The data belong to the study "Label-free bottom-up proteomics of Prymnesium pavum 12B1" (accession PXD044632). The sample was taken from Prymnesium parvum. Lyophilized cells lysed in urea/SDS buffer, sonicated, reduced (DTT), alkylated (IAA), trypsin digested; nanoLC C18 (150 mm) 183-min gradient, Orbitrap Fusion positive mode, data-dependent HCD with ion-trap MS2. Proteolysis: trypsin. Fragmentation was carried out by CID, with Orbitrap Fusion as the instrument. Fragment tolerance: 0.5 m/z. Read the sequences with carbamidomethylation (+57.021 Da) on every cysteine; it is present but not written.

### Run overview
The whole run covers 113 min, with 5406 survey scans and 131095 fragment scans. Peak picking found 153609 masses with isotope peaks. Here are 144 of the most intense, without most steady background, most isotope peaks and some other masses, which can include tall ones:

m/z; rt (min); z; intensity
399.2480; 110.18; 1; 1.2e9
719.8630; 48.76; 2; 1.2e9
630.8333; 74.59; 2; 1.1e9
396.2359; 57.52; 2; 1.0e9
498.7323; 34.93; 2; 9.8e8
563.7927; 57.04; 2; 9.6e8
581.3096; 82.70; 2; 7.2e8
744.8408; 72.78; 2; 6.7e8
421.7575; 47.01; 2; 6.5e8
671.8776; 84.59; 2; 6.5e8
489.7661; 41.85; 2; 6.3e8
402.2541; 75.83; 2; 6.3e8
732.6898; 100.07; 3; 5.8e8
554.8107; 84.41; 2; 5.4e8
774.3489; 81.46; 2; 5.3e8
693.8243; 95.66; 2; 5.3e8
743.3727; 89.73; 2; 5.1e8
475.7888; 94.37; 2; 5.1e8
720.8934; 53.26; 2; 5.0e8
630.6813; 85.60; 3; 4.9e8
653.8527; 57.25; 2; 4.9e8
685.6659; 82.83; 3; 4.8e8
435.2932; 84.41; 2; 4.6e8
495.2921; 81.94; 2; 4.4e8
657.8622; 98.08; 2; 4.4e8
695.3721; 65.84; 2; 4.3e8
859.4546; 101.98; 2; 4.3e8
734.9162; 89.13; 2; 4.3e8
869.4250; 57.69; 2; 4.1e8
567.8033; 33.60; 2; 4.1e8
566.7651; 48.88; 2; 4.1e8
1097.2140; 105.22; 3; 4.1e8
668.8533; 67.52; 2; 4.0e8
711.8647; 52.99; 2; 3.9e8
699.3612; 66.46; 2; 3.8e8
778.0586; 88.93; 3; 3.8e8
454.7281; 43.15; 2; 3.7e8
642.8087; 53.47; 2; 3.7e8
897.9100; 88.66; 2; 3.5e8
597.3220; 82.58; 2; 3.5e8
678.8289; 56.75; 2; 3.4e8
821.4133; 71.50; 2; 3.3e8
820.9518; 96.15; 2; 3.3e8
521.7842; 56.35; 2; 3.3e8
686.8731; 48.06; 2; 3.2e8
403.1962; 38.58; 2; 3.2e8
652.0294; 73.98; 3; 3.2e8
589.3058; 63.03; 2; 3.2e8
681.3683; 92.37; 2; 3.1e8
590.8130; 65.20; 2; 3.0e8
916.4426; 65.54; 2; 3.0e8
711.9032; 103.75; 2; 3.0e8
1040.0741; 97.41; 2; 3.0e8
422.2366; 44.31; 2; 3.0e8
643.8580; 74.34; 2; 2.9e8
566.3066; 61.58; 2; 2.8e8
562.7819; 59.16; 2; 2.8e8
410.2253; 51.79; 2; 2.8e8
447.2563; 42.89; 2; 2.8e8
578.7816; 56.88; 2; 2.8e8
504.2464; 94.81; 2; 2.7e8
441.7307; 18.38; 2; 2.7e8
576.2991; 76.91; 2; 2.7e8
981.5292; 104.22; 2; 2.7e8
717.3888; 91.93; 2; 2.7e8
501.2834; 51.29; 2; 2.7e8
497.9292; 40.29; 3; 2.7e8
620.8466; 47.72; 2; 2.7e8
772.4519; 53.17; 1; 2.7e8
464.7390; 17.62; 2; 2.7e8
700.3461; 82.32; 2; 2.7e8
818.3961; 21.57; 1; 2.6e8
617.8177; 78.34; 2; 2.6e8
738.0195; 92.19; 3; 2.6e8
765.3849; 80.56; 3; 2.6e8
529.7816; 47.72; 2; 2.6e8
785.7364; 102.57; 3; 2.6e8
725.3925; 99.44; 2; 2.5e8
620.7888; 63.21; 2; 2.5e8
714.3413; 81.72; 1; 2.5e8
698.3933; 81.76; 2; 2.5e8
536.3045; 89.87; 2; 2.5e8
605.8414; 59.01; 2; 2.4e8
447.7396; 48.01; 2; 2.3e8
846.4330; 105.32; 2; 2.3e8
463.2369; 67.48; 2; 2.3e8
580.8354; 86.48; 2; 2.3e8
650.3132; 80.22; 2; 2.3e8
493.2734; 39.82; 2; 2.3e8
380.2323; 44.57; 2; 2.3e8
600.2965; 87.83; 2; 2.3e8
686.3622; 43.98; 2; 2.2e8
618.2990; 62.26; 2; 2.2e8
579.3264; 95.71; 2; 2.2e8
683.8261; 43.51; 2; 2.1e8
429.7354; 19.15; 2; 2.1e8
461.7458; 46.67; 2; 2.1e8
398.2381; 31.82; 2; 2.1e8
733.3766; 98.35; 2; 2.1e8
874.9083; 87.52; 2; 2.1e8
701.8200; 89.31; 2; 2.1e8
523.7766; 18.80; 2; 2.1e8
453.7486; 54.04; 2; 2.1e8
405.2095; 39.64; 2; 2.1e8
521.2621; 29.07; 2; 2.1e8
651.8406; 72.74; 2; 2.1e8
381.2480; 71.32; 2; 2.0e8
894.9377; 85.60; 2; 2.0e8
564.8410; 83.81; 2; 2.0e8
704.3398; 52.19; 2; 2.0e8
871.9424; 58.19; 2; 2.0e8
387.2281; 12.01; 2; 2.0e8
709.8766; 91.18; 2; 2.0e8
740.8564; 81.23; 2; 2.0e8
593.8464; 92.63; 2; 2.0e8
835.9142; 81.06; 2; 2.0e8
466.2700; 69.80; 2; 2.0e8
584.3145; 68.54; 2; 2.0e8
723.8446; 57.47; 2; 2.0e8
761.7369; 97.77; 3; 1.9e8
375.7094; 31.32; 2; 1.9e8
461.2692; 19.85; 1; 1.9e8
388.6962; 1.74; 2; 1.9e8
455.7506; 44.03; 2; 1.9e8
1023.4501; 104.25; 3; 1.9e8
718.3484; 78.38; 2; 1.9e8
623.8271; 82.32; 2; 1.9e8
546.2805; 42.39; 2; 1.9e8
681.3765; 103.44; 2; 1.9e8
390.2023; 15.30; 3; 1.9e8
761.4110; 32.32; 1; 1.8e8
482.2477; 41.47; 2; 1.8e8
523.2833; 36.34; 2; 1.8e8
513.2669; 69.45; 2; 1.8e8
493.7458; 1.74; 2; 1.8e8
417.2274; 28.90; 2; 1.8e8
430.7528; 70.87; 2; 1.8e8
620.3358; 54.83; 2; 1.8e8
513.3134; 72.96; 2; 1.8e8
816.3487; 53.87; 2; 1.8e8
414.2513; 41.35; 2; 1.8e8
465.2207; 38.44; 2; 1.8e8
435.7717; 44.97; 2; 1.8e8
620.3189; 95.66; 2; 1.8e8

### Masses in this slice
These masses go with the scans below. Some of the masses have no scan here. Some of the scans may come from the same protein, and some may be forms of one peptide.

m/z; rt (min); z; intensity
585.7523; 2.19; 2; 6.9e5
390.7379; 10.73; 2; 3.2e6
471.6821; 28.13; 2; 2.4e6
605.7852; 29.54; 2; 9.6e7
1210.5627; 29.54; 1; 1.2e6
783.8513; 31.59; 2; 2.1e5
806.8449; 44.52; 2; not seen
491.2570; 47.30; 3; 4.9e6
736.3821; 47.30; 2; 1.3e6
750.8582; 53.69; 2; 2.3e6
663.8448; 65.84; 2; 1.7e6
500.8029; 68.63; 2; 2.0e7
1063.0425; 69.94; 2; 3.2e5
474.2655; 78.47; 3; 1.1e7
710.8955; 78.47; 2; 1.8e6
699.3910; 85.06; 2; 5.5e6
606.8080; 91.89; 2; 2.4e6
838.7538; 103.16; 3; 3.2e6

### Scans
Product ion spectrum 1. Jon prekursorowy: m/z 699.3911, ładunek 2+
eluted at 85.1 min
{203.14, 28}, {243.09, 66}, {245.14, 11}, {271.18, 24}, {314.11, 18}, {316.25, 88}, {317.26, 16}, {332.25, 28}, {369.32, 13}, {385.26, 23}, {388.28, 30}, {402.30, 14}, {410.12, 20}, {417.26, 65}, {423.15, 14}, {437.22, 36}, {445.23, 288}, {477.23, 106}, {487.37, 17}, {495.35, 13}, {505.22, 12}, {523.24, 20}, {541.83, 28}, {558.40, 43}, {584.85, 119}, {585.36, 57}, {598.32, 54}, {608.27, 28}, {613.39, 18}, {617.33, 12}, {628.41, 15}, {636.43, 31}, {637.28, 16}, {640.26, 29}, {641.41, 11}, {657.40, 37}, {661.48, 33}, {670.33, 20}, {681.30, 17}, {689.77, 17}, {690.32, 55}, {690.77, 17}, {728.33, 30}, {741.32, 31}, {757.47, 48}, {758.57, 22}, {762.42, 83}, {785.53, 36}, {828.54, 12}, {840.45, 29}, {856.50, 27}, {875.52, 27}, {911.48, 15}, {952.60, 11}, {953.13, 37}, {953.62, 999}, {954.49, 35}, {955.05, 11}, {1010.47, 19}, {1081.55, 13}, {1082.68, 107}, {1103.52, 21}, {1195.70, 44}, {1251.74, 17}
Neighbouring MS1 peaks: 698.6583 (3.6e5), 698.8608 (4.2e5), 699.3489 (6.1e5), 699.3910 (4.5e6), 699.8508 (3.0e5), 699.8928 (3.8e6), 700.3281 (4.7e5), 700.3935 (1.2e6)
Peak annotations: 388.28 [y4], 487.37 [y5], 558.40 [y6], 657.40 [y7], 785.53 [y9], 856.50 [y10], 953.62 [y11], 477.23 [y11^2+], 1082.68 [y12], 541.83 [y12^2+], 1195.70 [y13], 598.32 [y13^2+], 203.14 [b2], 316.25 [b3], 445.23 [b4], 670.33 [b7], 741.32 [b8], 840.45 [b9], 911.48 [b10], 1081.55 [b12], 1251.74 [b14], 417.26 [a4], 585.36 [a6], 690.32 [prec-H2O^2+], 954.49 [y11 isotope]
Interpretation: AMLEPAGAVAVAGLK
Estimated probability: 99%
Source protein: Threonine dehydratase (AB1Y20_008456, A0AB34IQD1)

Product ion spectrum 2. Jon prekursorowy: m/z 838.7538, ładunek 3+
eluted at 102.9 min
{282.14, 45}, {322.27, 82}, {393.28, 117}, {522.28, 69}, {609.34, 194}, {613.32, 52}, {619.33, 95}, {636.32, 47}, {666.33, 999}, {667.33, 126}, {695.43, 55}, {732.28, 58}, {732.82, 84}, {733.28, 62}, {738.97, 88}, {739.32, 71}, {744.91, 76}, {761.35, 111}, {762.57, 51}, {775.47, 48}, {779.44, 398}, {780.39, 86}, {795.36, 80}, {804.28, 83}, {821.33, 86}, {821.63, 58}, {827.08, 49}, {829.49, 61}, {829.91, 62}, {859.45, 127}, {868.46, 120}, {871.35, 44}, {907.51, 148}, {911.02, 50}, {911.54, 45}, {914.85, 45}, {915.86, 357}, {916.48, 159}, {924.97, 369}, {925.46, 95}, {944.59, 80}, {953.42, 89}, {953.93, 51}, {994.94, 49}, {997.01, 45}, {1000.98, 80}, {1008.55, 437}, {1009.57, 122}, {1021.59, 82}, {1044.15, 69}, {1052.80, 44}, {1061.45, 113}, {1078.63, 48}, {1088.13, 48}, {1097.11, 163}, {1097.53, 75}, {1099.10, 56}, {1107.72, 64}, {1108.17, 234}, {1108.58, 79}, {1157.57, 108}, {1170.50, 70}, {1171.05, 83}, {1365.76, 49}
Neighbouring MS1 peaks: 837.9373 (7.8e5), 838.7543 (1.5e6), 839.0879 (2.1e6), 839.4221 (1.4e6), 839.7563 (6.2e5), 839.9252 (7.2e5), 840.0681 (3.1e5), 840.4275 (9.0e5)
Peak annotations: 322.27 [y2], 393.28 [y3], 522.28 [y4], 609.34 [y5], 666.33 [y6], 779.44 [y7], 907.51 [y8], 1008.55 [y9], 1107.72 [y10], 911.02 [y17^2+], 994.94 [y19^2+], 1108.17 [y21^2+], 1157.57 [y22^2+], 804.28 [b16^2+], 868.46 [b17^2+], 924.97 [b18^2+], 953.42 [b19^2+], 997.01 [b20^2+], 1061.45 [b21^2+], 1097.11 [b22^2+], 1171.05 [b23^2+], 761.35 [y7-H2O], 1099.10 [y21-H2O^2+], 282.14 [b3-H2O], 695.43 [b14-H2O^2+], 744.91 [b15-H2O^2+], 859.45 [b17-H2O^2+], 915.86 [b18-H2O^2+], 944.59 [b19-H2O^2+], 1088.13 [b22-H2O^2+], 667.33 [y6 isotope], 780.39 [y7 isotope], 1009.57 [y9 isotope]
Interpretation: LSVPEPAHFVDGASVTQLGSEAFR
Estimated probability: 99%
Source protein: Threonine dehydratase (AB1Y20_008456, A0AB34IQD1)

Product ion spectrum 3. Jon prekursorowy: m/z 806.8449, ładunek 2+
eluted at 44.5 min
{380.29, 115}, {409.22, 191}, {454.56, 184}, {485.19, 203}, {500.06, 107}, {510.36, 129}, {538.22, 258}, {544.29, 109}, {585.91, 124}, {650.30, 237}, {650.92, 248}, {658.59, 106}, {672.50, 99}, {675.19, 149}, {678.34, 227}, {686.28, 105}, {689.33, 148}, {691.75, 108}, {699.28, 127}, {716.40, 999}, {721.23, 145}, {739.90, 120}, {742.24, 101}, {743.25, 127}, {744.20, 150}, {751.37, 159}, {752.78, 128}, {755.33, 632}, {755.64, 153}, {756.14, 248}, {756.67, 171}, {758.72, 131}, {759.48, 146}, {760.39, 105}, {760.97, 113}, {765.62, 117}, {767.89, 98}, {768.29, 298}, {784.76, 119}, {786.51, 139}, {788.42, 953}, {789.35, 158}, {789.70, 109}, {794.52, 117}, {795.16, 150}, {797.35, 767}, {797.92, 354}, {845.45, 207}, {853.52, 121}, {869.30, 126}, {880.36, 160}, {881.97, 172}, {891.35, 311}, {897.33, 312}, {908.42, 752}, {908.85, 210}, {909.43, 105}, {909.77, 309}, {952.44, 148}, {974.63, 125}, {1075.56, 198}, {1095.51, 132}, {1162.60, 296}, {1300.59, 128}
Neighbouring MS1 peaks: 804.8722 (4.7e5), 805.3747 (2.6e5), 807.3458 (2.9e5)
Peak annotations: 716.40 [y7], 845.45 [y8], 974.63 [y9], 1075.56 [y10], 409.22 [b3], 538.22 [b4], 768.29 [b6], 897.33 [b7], 751.37 [b6-NH3], 880.36 [b7-NH3], 797.35 [prec-H2O^2+]
Interpretation: NYMETEEPSASQAR
Estimated probability: 90%
Source protein: KIF-binding protein (AB1Y20_023336, A0AB34JDP7)

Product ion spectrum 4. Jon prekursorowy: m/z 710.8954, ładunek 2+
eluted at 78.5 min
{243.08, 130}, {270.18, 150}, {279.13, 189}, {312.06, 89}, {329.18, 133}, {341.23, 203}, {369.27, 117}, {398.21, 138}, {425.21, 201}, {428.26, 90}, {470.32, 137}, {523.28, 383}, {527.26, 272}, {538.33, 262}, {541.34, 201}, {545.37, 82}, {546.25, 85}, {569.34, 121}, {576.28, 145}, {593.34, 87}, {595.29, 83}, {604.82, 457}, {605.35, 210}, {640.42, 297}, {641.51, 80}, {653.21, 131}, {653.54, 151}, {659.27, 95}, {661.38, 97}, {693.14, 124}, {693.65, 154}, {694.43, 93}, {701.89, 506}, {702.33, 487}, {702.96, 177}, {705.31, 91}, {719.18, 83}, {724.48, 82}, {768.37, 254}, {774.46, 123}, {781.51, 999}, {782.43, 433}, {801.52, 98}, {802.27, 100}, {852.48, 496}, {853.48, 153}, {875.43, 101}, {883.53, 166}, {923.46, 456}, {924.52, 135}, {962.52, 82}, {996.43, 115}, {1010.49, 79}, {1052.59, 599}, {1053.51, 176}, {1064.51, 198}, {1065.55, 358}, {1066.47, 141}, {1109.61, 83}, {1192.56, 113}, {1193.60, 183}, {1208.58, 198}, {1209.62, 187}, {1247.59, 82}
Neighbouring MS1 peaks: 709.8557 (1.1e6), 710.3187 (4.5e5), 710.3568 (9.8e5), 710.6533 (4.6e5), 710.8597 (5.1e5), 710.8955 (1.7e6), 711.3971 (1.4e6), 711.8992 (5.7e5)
Peak annotations: 312.06 [y2], 425.21 [y3], 538.33 [y4], 653.21 [y5], 724.48 [y6], 781.51 [y7], 852.48 [y8], 923.46 [y9], 1052.59 [y10], 576.28 [y11^2+], 1208.58 [y12], 604.82 [y12^2+], 661.38 [y13^2+], 270.18 [b3], 369.27 [b4], 569.34 [b6], 640.42 [b7], 768.37 [b9], 883.53 [b10], 996.43 [b11], 1109.61 [b12], 341.23 [a4], 470.32 [a5], 541.34 [a6], 701.89 [prec-H2O^2+], 641.51 [b7 isotope], 782.43 [y7 isotope], 853.48 [y8 isotope], 924.52 [y9 isotope], 1053.51 [y10 isotope], 1209.62 [y12 isotope]
Interpretation: VIGVEAAGADLLHR
Estimated probability: 99%
Source protein: Threonine dehydratase (AB1Y20_008456, A0AB34IQD1)

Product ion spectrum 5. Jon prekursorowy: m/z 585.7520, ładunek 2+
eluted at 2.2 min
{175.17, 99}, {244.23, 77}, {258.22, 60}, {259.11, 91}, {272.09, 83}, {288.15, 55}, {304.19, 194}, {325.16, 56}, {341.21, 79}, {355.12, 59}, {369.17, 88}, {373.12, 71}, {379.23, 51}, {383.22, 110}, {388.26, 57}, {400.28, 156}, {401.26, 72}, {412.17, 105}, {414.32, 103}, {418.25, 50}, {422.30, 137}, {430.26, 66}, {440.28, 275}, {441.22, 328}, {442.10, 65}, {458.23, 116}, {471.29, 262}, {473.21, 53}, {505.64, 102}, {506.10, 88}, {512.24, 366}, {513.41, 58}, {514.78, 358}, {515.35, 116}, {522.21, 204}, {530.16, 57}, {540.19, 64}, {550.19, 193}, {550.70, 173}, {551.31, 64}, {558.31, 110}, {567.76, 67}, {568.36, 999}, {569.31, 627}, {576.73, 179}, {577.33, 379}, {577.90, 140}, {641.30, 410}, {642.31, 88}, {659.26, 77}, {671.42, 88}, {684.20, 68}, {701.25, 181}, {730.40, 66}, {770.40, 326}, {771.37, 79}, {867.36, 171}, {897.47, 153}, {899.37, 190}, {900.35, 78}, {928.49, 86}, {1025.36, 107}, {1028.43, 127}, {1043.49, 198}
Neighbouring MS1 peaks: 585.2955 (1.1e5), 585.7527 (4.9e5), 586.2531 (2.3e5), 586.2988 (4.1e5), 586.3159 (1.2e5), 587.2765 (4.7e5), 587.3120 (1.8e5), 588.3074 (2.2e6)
Peak annotations: 175.17 [y1], 304.19 [y2], 441.22 [y3], 512.24 [y4], 641.30 [y5], 770.40 [y6], 899.37 [y7], 1028.43 [y8], 514.78 [y8^2+], 550.19 [y9^2+], 272.09 [b3], 530.16 [b5], 659.26 [b6], 730.40 [b7], 867.36 [b8], 383.22 [b4-H2O], 244.23 [a3], 373.12 [a4], 576.73 [prec-H2O^2+], 442.10 [y3 isotope], 513.41 [y4 isotope], 642.31 [y5 isotope], 771.37 [y6 isotope], 900.35 [y7 isotope]
Interpretation: AAEEEEAHER
Estimated probability: 99%
Source protein: Malonyl-CoA:ACP transacylase (MAT) domain-containing protein (AB1Y20_004610, A0AB34IYK4)

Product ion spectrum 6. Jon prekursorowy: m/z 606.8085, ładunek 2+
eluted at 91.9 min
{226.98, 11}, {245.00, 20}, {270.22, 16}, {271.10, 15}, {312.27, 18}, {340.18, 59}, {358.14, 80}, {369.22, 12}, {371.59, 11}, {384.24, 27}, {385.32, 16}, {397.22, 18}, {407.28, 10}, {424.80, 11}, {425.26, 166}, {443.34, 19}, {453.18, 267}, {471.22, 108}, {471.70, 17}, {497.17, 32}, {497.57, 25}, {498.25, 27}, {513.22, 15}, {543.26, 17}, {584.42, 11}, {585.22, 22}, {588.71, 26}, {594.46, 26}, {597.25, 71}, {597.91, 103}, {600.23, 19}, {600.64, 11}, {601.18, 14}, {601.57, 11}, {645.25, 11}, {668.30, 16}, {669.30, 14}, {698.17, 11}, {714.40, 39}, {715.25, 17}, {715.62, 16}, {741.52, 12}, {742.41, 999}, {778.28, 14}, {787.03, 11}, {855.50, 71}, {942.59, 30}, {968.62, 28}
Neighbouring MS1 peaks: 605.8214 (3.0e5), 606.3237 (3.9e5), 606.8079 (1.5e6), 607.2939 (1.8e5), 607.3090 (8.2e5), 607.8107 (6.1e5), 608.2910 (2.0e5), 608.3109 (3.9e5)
Peak annotations: 742.41 [y6], 855.50 [y7], 968.62 [y8], 245.00 [b2], 358.14 [b3], 471.22 [b4], 340.18 [b3-H2O], 453.18 [b4-H2O], 597.91 [prec-H2O^2+]
Interpretation: EDLLPTFSYK
Estimated probability: 99%
Source protein: Threonine dehydratase (AB1Y20_008456, A0AB34IQD1)

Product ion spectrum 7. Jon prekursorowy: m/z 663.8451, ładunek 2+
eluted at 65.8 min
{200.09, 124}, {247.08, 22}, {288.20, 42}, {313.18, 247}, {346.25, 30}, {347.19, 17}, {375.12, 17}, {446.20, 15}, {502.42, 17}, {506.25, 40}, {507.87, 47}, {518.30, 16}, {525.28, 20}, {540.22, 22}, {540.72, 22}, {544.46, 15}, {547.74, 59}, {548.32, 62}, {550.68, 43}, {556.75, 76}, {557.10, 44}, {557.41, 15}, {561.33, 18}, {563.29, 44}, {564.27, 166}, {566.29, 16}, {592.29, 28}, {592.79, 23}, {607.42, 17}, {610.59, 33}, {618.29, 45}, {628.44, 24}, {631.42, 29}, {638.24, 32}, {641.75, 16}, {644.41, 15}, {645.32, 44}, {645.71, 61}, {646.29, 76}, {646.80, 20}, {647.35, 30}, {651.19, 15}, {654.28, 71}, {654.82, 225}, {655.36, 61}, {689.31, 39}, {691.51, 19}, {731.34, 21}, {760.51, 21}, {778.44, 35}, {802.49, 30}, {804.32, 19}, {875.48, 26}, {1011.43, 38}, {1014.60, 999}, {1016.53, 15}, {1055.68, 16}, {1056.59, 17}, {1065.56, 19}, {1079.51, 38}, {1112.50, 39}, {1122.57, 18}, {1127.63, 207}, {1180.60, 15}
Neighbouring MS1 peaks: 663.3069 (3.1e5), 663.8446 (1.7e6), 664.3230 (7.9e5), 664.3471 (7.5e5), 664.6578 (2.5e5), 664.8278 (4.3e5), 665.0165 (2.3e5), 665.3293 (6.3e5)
Peak annotations: 689.31 [y6], 1014.60 [y9], 507.87 [y9^2+], 1127.63 [y10], 564.27 [y10^2+], 628.44 [y11^2+], 200.09 [b2], 313.18 [b3], 638.24 [b6], 1065.56 [b10], 1180.60 [b11], 506.25 [b5-NH3], 654.82 [prec-H2O^2+]
Interpretation: AQLPIDNEALDK
Estimated probability: 99%
Source protein: EF-hand domain-containing protein (AB1Y20_011443, A0AB34IPK8)

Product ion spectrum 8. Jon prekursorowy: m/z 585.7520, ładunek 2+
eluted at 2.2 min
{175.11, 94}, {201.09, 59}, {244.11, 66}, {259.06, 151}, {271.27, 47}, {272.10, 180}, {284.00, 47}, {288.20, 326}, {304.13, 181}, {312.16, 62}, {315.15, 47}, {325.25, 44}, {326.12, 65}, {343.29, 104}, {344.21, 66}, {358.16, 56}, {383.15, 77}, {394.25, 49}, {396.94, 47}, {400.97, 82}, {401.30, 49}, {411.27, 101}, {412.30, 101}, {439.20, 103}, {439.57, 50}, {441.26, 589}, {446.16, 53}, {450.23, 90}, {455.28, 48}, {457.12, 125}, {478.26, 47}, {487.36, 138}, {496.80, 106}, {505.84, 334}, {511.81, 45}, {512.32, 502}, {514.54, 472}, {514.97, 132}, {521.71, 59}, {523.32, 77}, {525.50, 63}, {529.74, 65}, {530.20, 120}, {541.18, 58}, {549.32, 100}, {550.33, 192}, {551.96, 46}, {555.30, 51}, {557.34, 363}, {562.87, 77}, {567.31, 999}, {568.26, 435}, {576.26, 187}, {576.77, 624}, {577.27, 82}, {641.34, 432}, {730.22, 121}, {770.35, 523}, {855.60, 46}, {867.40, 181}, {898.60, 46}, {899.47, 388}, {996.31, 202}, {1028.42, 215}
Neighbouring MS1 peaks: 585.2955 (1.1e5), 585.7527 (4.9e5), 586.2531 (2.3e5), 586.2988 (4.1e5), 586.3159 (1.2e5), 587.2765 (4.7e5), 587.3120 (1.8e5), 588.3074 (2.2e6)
Same precursor as scan 5 and at about the same time. Shared peaks include scan 5's y3, y4, y5, y6, y7, y8, y8^2+ and y9^2+.
Peak annotations: 175.11 [y1], 304.13 [y2], 441.26 [y3], 512.32 [y4], 641.34 [y5], 770.35 [y6], 899.47 [y7], 450.23 [y7^2+], 1028.42 [y8], 514.54 [y8^2+], 550.33 [y9^2+], 272.10 [b3], 401.30 [b4], 530.20 [b5], 730.22 [b7], 867.40 [b8], 996.31 [b9], 383.15 [b4-H2O], 244.11 [a3], 576.77 [prec-H2O^2+]
Interpretation: AAEEEEAHER
Estimated probability: 99%
Source protein: Malonyl-CoA:ACP transacylase (MAT) domain-containing protein (AB1Y20_004610, A0AB34IYK4)

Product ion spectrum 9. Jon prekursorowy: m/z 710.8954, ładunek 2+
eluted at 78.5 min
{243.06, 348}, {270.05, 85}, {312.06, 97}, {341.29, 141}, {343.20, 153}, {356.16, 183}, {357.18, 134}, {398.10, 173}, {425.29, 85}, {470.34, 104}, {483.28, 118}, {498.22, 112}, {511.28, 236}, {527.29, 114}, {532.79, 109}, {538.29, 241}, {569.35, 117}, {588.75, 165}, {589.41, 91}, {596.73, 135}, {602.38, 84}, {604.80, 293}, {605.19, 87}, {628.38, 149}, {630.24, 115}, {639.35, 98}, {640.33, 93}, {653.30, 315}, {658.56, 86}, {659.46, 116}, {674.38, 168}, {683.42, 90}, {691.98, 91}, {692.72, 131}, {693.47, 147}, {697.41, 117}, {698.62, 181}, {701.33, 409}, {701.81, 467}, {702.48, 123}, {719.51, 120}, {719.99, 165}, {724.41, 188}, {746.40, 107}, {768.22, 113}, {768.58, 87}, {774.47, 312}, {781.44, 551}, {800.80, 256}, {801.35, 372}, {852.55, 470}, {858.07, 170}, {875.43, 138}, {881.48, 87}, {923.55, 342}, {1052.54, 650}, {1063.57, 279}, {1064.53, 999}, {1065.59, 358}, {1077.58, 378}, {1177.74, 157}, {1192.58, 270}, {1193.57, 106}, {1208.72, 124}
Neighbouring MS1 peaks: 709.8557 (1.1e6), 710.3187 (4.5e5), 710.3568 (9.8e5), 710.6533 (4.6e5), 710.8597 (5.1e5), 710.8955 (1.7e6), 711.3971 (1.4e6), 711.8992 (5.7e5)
The same precursor as scan 4 and at about the same time. Shared peaks include scan 4's y5, y6, y7, y8, y9, y10, y12 and y12^2+.
Peak annotations: 312.06 [y2], 425.29 [y3], 538.29 [y4], 653.30 [y5], 724.41 [y6], 781.44 [y7], 852.55 [y8], 923.55 [y9], 1052.54 [y10], 1208.72 [y12], 604.80 [y12^2+], 270.05 [b3], 498.22 [b5], 569.35 [b6], 697.41 [b8], 341.29 [a4], 470.34 [a5], 701.81 [prec-H2O^2+]
Interpretation: VIGVEAAGADLLHR
Estimated probability: 99%
Source protein: Threonine dehydratase (AB1Y20_008456, A0AB34IQD1)

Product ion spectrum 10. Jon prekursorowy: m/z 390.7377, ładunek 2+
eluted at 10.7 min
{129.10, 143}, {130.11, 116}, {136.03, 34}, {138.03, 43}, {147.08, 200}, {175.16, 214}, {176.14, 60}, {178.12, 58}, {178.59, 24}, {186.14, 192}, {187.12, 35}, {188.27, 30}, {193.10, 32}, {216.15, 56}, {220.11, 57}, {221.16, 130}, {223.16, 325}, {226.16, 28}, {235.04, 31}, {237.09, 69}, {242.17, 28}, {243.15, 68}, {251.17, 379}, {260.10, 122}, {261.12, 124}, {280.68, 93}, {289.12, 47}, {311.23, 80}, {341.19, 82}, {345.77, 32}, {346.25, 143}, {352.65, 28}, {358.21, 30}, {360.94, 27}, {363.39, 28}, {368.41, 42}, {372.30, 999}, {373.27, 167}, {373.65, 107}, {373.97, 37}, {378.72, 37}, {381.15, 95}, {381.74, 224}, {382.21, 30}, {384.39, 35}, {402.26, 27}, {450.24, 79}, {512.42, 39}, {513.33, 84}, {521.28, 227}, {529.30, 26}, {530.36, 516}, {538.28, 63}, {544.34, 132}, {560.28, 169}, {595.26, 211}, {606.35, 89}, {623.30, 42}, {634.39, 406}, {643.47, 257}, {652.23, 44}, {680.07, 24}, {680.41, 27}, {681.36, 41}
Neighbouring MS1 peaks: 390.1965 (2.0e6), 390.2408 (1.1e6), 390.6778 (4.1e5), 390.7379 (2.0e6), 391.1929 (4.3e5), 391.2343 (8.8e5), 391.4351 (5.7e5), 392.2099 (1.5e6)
Peak annotations: 147.08 [y1], 260.10 [y2], 402.26 [y4], 530.36 [y5], 643.47 [y6], 251.17 [b2], 450.24 [b4], 521.28 [b5], 261.12 [b5^2+], 634.39 [b6], 129.10 [y1-H2O], 242.17 [y2-H2O], 243.15 [y2-NH3], 513.33 [y5-NH3], 223.16 [a2], 606.35 [a6], 381.74 [prec-H2O^2+]
Interpretation: HIQAALK
Estimated probability: 80%
Competing matches: HLQAALK (confidence 15%)
Source protein: Malonyl-CoA:ACP transacylase (MAT) domain-containing protein (AB1Y20_004610, A0AB34IYK4)

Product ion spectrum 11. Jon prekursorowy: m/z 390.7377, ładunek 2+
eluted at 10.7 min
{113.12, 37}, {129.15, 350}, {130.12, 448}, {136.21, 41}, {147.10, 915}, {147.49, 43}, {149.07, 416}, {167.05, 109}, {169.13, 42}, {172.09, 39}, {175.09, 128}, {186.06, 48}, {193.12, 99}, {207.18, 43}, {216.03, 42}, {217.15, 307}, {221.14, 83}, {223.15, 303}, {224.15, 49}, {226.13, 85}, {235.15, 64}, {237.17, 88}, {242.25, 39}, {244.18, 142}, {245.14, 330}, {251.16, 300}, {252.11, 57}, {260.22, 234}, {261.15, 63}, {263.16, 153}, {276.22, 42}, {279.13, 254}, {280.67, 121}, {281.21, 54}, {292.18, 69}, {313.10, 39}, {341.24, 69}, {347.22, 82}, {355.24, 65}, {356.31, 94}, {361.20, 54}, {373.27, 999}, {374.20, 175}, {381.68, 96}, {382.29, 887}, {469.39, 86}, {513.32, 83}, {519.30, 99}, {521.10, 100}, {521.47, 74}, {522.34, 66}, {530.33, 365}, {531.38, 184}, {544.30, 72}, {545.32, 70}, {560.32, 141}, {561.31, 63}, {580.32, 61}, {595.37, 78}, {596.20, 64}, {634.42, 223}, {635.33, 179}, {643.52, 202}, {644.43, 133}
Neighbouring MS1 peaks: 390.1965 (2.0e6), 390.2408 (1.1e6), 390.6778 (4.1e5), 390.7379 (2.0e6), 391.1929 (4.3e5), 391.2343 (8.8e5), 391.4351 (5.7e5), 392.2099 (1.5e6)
Peak annotations: 147.10 [y1], 260.22 [y2], 530.33 [y5], 643.52 [y6], 251.16 [b2], 634.42 [b6], 129.15 [y1-H2O], 130.12 [y1-NH3], 242.25 [y2-H2O], 513.32 [y5-NH3], 361.20 [b3-H2O], 223.15 [a2], 381.68 [prec-H2O^2+]
Interpretation: HIQAALK
Estimated probability: 65%
Competing matches: HLQAALK (confidence 15%)
Source protein: Malonyl-CoA:ACP transacylase (MAT) domain-containing protein (AB1Y20_004610, A0AB34IYK4), if the peptide is right

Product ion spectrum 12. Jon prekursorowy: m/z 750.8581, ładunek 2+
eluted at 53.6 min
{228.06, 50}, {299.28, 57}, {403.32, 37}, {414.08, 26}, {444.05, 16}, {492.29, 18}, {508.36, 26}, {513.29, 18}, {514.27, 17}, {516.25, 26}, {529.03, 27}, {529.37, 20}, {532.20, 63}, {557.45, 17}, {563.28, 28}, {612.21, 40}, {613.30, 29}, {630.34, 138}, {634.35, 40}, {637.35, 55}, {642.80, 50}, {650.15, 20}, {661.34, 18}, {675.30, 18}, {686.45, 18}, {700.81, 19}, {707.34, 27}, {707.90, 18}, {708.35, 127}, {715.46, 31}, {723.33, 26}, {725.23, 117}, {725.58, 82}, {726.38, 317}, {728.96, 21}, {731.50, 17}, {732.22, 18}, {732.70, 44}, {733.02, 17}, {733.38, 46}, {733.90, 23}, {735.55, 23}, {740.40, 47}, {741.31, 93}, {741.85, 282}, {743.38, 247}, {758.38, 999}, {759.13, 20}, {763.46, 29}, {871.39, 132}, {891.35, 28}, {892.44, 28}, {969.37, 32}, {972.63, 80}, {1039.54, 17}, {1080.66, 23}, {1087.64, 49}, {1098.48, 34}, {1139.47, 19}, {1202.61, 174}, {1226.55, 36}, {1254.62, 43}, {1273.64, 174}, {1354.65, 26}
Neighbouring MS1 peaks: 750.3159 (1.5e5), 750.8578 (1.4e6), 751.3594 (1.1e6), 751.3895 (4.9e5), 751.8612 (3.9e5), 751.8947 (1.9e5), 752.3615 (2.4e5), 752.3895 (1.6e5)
Peak annotations: 403.32 [y3], 532.20 [y4], 661.34 [y5], 758.38 [y6], 871.39 [y7], 972.63 [y8], 1087.64 [y9], 1202.61 [y10], 1273.64 [y11], 637.35 [y11^2+], 228.06 [b2], 299.28 [b3], 414.08 [b4], 529.37 [b5], 630.34 [b6], 743.38 [b7], 969.37 [b9], 1098.48 [b10], 1226.55 [b11], 1354.65 [b12], 740.40 [y6-H2O], 741.31 [y6-NH3], 612.21 [b6-H2O], 725.23 [b7-H2O], 726.38 [b7-NH3], 1080.66 [b10-H2O], 715.46 [a7], 741.85 [prec-H2O^2+]
Interpretation: NLADDTLPEEQQK
Estimated probability: 99%
Source protein: Malonyl-CoA:ACP transacylase (MAT) domain-containing protein (AB1Y20_004610, A0AB34IYK4)

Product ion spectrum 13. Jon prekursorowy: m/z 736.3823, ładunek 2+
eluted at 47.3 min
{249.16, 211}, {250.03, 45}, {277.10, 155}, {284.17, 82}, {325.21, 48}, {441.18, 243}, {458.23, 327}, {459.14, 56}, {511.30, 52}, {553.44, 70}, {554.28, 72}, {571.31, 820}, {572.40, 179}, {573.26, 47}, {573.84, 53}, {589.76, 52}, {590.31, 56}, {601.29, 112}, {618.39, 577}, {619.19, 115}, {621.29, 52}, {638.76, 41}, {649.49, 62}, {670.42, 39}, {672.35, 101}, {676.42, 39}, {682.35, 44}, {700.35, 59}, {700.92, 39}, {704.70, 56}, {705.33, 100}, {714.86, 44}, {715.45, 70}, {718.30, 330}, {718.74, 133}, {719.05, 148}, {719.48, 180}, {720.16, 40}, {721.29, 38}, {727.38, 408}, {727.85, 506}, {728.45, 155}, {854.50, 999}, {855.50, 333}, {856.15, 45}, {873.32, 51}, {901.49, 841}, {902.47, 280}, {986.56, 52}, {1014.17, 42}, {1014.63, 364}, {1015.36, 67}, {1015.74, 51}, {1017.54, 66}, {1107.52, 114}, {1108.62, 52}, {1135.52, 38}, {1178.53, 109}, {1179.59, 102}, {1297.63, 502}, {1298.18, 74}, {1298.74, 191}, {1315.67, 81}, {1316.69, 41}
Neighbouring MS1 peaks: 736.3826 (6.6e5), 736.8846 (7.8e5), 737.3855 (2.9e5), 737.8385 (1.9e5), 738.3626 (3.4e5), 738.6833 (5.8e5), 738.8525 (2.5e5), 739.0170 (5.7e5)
Peak annotations: 458.23 [y4], 571.31 [y5], 700.35 [y6], 854.50 [y8], 277.10 [b2], 618.39 [b6], 715.45 [b7], 901.49 [b9], 1014.63 [b10], 1297.63 [b13], 441.18 [y4-NH3], 554.28 [y5-NH3], 682.35 [y6-H2O], 1107.52 [y11-NH3], 1178.53 [y12-NH3], 601.29 [b6-NH3], 249.16 [a2], 590.31 [a6], 986.56 [a10], 727.85 [prec-H2O^2+], 459.14 [y4 isotope], 572.40 [y5 isotope], 855.50 [y8 isotope], 902.47 [b9 isotope], 1108.62 [y11-NH3 isotope], 1179.59 [y12-NH3 isotope]
Interpretation: YLAGGRPGELPGER
Estimated probability: 99%
Source protein: Threonine dehydratase (AB1Y20_008456, A0AB34IQD1)

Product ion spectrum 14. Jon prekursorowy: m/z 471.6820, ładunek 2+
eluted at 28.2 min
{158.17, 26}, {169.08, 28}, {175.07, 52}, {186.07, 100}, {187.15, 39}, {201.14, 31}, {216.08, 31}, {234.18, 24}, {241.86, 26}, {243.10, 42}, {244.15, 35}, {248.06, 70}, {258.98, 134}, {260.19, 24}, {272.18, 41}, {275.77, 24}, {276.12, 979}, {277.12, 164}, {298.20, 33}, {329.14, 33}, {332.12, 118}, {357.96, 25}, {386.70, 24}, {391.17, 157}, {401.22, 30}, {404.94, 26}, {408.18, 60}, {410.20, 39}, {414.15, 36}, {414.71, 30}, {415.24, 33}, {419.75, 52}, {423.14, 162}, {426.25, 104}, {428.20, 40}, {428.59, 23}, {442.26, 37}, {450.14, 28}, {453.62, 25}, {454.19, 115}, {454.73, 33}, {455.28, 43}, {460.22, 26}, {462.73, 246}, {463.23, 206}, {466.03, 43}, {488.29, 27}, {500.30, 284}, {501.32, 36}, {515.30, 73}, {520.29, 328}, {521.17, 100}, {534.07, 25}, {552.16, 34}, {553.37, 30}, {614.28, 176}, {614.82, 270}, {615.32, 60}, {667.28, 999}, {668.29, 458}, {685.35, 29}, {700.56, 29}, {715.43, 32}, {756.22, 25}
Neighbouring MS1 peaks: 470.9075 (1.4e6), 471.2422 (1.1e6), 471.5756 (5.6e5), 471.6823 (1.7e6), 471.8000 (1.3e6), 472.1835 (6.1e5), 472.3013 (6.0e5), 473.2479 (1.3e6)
Peak annotations: 175.07 [y1], 276.12 [y2], 391.17 [y3], 520.29 [y4], 667.28 [y5], 423.14 [b3], 552.16 [b4], 534.07 [b4-H2O], 248.06 [a2], 462.73 [prec-H2O^2+], 521.17 [y4 isotope], 668.29 [y5 isotope]
Interpretation: DCFEDTR
Estimated probability: 99%
Source protein: Threonine dehydratase (AB1Y20_008456, A0AB34IQD1)

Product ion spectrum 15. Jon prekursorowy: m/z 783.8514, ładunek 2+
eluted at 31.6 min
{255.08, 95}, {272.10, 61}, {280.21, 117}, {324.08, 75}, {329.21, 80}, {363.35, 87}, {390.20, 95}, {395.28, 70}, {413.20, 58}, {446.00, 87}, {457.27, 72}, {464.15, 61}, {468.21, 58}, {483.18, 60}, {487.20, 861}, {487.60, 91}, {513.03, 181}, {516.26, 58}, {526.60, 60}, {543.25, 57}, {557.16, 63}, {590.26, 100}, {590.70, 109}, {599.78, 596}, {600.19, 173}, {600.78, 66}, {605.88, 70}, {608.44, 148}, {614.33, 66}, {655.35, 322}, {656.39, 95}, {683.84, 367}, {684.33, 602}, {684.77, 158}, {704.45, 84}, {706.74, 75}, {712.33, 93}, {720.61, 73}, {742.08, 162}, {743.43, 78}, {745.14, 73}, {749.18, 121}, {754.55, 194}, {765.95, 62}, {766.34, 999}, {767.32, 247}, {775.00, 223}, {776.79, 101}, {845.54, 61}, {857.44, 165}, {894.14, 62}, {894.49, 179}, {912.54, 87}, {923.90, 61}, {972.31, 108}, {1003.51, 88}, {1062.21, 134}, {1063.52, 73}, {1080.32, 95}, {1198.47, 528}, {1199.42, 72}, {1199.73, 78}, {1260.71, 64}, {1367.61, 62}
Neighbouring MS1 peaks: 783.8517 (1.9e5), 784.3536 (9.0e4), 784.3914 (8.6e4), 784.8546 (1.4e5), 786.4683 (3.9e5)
Peak annotations: 390.20 [y3], 487.20 [y4], 655.35 [y6], 857.44 [y8], 972.31 [y9], 1198.47 [y11], 599.78 [y11^2+], 683.84 [y13^2+], 912.54 [b9], 1080.32 [b11], 272.10 [y2-NH3], 280.21 [b3-H2O], 894.49 [b9-H2O], 775.00 [prec-H2O^2+], 656.39 [y6 isotope], 1199.42 [y11 isotope]
Interpretation: EAPAPEDDSPAPTNR
Estimated probability: 99%
Source protein: KIF-binding protein (AB1Y20_023336, A0AB34JDP7)

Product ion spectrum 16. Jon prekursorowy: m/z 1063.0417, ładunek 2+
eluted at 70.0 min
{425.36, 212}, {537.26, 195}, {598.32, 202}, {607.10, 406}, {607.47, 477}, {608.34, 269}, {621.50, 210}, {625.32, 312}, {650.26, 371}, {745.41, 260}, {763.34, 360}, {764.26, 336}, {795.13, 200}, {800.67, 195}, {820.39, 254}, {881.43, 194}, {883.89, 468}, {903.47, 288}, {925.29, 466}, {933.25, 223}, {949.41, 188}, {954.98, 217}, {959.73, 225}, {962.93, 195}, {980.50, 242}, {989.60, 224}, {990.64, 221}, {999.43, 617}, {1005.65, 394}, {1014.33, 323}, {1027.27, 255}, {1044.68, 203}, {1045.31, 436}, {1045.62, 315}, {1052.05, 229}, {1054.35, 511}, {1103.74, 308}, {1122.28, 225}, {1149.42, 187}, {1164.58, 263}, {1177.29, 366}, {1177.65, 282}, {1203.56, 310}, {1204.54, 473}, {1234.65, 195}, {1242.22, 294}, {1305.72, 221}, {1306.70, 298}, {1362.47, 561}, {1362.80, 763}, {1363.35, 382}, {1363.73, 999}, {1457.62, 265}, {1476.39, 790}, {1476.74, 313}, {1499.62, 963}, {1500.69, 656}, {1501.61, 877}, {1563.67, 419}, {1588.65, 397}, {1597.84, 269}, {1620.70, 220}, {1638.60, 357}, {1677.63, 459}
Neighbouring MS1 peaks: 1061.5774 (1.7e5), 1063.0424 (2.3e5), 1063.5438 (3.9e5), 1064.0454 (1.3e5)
Peak annotations: 1204.54 [y11], 1305.72 [y12], 1362.47 [y13], 1499.62 [y14], 999.43 [y19^2+], 763.34 [b8], 820.39 [b9], 745.41 [b8-H2O], 598.32 [a7], 980.50 [a11], 903.47 [b10-H2O or y8], 1054.35 [prec-H2O^2+], 1500.69 [y14 isotope]
Interpretation: AGATVLIHGTSLTEAQAEAER
Estimated probability: 90%
Source protein: Threonine dehydratase (AB1Y20_008456, A0AB34IQD1)

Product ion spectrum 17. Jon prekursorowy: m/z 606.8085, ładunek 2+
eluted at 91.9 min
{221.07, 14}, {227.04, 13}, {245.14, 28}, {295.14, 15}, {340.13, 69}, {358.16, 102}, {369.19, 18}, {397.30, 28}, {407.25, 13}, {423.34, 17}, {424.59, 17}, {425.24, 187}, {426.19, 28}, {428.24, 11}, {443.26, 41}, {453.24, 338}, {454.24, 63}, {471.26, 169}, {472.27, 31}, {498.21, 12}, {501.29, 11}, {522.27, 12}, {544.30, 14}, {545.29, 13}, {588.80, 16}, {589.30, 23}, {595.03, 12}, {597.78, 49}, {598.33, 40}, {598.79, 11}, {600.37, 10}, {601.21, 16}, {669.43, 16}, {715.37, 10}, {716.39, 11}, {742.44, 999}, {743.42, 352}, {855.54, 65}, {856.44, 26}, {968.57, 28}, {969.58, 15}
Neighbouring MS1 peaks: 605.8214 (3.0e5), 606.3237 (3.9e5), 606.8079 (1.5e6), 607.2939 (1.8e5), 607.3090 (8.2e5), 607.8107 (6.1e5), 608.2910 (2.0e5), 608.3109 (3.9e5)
The same precursor as scan 6 and at about the same time. Recurring here: scan 6's b2, b3, b4, y6, y7 and y8.
Peak annotations: 397.30 [y3], 544.30 [y4], 742.44 [y6], 855.54 [y7], 968.57 [y8], 245.14 [b2], 358.16 [b3], 471.26 [b4], 669.43 [b6], 340.13 [b3-H2O], 453.24 [b4-H2O], 443.26 [a4], 597.78 [prec-H2O^2+], 472.27 [b4 isotope], 743.42 [y6 isotope], 856.44 [y7 isotope], 969.58 [y8 isotope]
Interpretation: EDLLPTFSYK
Estimated probability: 99%
Source protein: Threonine dehydratase (AB1Y20_008456, A0AB34IQD1)

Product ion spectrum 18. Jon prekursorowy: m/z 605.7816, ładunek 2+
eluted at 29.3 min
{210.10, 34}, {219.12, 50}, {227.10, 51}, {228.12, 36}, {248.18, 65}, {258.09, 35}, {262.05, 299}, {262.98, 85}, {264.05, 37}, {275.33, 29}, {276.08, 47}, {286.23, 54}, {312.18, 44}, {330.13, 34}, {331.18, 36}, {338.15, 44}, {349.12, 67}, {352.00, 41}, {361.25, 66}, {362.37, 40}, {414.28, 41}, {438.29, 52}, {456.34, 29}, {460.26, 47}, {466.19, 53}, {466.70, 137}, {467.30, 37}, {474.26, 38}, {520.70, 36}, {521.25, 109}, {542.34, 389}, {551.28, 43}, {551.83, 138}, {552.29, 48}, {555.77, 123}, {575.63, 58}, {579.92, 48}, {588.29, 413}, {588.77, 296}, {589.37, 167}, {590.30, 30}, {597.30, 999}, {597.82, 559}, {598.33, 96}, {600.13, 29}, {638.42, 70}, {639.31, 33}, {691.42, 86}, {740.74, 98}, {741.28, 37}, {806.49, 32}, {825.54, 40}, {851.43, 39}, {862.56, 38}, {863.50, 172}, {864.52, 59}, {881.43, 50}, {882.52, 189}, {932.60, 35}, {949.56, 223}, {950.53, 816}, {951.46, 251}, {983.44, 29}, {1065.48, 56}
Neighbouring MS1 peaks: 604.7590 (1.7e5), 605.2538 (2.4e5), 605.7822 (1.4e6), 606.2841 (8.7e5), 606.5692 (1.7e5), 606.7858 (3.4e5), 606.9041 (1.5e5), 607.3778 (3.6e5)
Peak annotations: 248.18 [y2], 361.25 [y3], 460.26 [y4], 589.37 [y5], 862.56 [y8], 949.56 [y9], 262.05 [b2], 349.12 [b3], 521.25 [b5], 331.18 [b3-H2O], 590.30 [y5 isotope]
Interpretation: TCSGDTEVLTK
Estimated probability: 99%
Source protein: Malonyl-CoA:ACP transacylase (MAT) domain-containing protein (AB1Y20_004610, A0AB34IYK4)

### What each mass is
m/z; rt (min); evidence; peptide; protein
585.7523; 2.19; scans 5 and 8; AAEEEEAHER; Malonyl-CoA:ACP transacylase (MAT) domain-containing protein (A0AB34IYK4)
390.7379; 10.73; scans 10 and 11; HIQAALK (I or L uncertain); Malonyl-CoA:ACP transacylase (MAT) domain-containing protein (A0AB34IYK4)
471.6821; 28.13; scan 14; DCFEDTR; Threonine dehydratase (A0AB34IQD1)
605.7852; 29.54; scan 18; TCSGDTEVLTK; Malonyl-CoA:ACP transacylase (MAT) domain-containing protein (A0AB34IYK4)
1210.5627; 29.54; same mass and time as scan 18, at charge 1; TCSGDTEVLTK; Malonyl-CoA:ACP transacylase (MAT) domain-containing protein (A0AB34IYK4)
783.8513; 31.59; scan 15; EAPAPEDDSPAPTNR; KIF-binding protein (A0AB34JDP7)
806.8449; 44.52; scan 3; NYMETEEPSASQAR; KIF-binding protein (A0AB34JDP7)
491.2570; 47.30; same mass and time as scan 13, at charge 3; YLAGGRPGELPGER; Threonine dehydratase (A0AB34IQD1)
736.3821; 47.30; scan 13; YLAGGRPGELPGER; Threonine dehydratase (A0AB34IQD1)
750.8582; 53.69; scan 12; NLADDTLPEEQQK; Malonyl-CoA:ACP transacylase (MAT) domain-containing protein (A0AB34IYK4)
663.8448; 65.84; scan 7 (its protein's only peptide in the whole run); AQLPIDNEALDK; EF-hand domain-containing protein (A0AB34IPK8) (rests on one peptide)
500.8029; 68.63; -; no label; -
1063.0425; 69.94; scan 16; AGATVLIHGTSLTEAQAEAER; Threonine dehydratase (A0AB34IQD1)
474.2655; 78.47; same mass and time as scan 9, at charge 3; VIGVEAAGADLLHR; Threonine dehydratase (A0AB34IQD1)
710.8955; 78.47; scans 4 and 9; VIGVEAAGADLLHR; Threonine dehydratase (A0AB34IQD1)
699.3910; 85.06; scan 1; AMLEPAGAVAVAGLK; Threonine dehydratase (A0AB34IQD1)
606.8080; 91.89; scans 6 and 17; EDLLPTFSYK; Threonine dehydratase (A0AB34IQD1)
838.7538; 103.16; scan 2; LSVPEPAHFVDGASVTQLGSEAFR; Threonine dehydratase (A0AB34IQD1)

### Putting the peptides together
- Scans 1, 2, 4, 6, 9, 13, 14, 16 and 17: 7 peptides of Threonine dehydratase (AB1Y20_008456, A0AB34IQD1). These scans cover residues 111-120, 179-199, 275-288, 296-319, 342-363 and 496-509 of its 589 residues.
- Scans 3 and 15: 2 peptides of KIF-binding protein (AB1Y20_023336, A0AB34JDP7). These scans cover residues 105-118 and 289-303 of its 651 residues.
- Scans 5, 8, 10, 12 and 18: 4 peptides of Malonyl-CoA:ACP transacylase (MAT) domain-containing protein (AB1Y20_004610, A0AB34IYK4). These scans cover residues 55-67, 169-175, 192-201 and 402-412 of its 536 residues. Scan 11 may belong here too.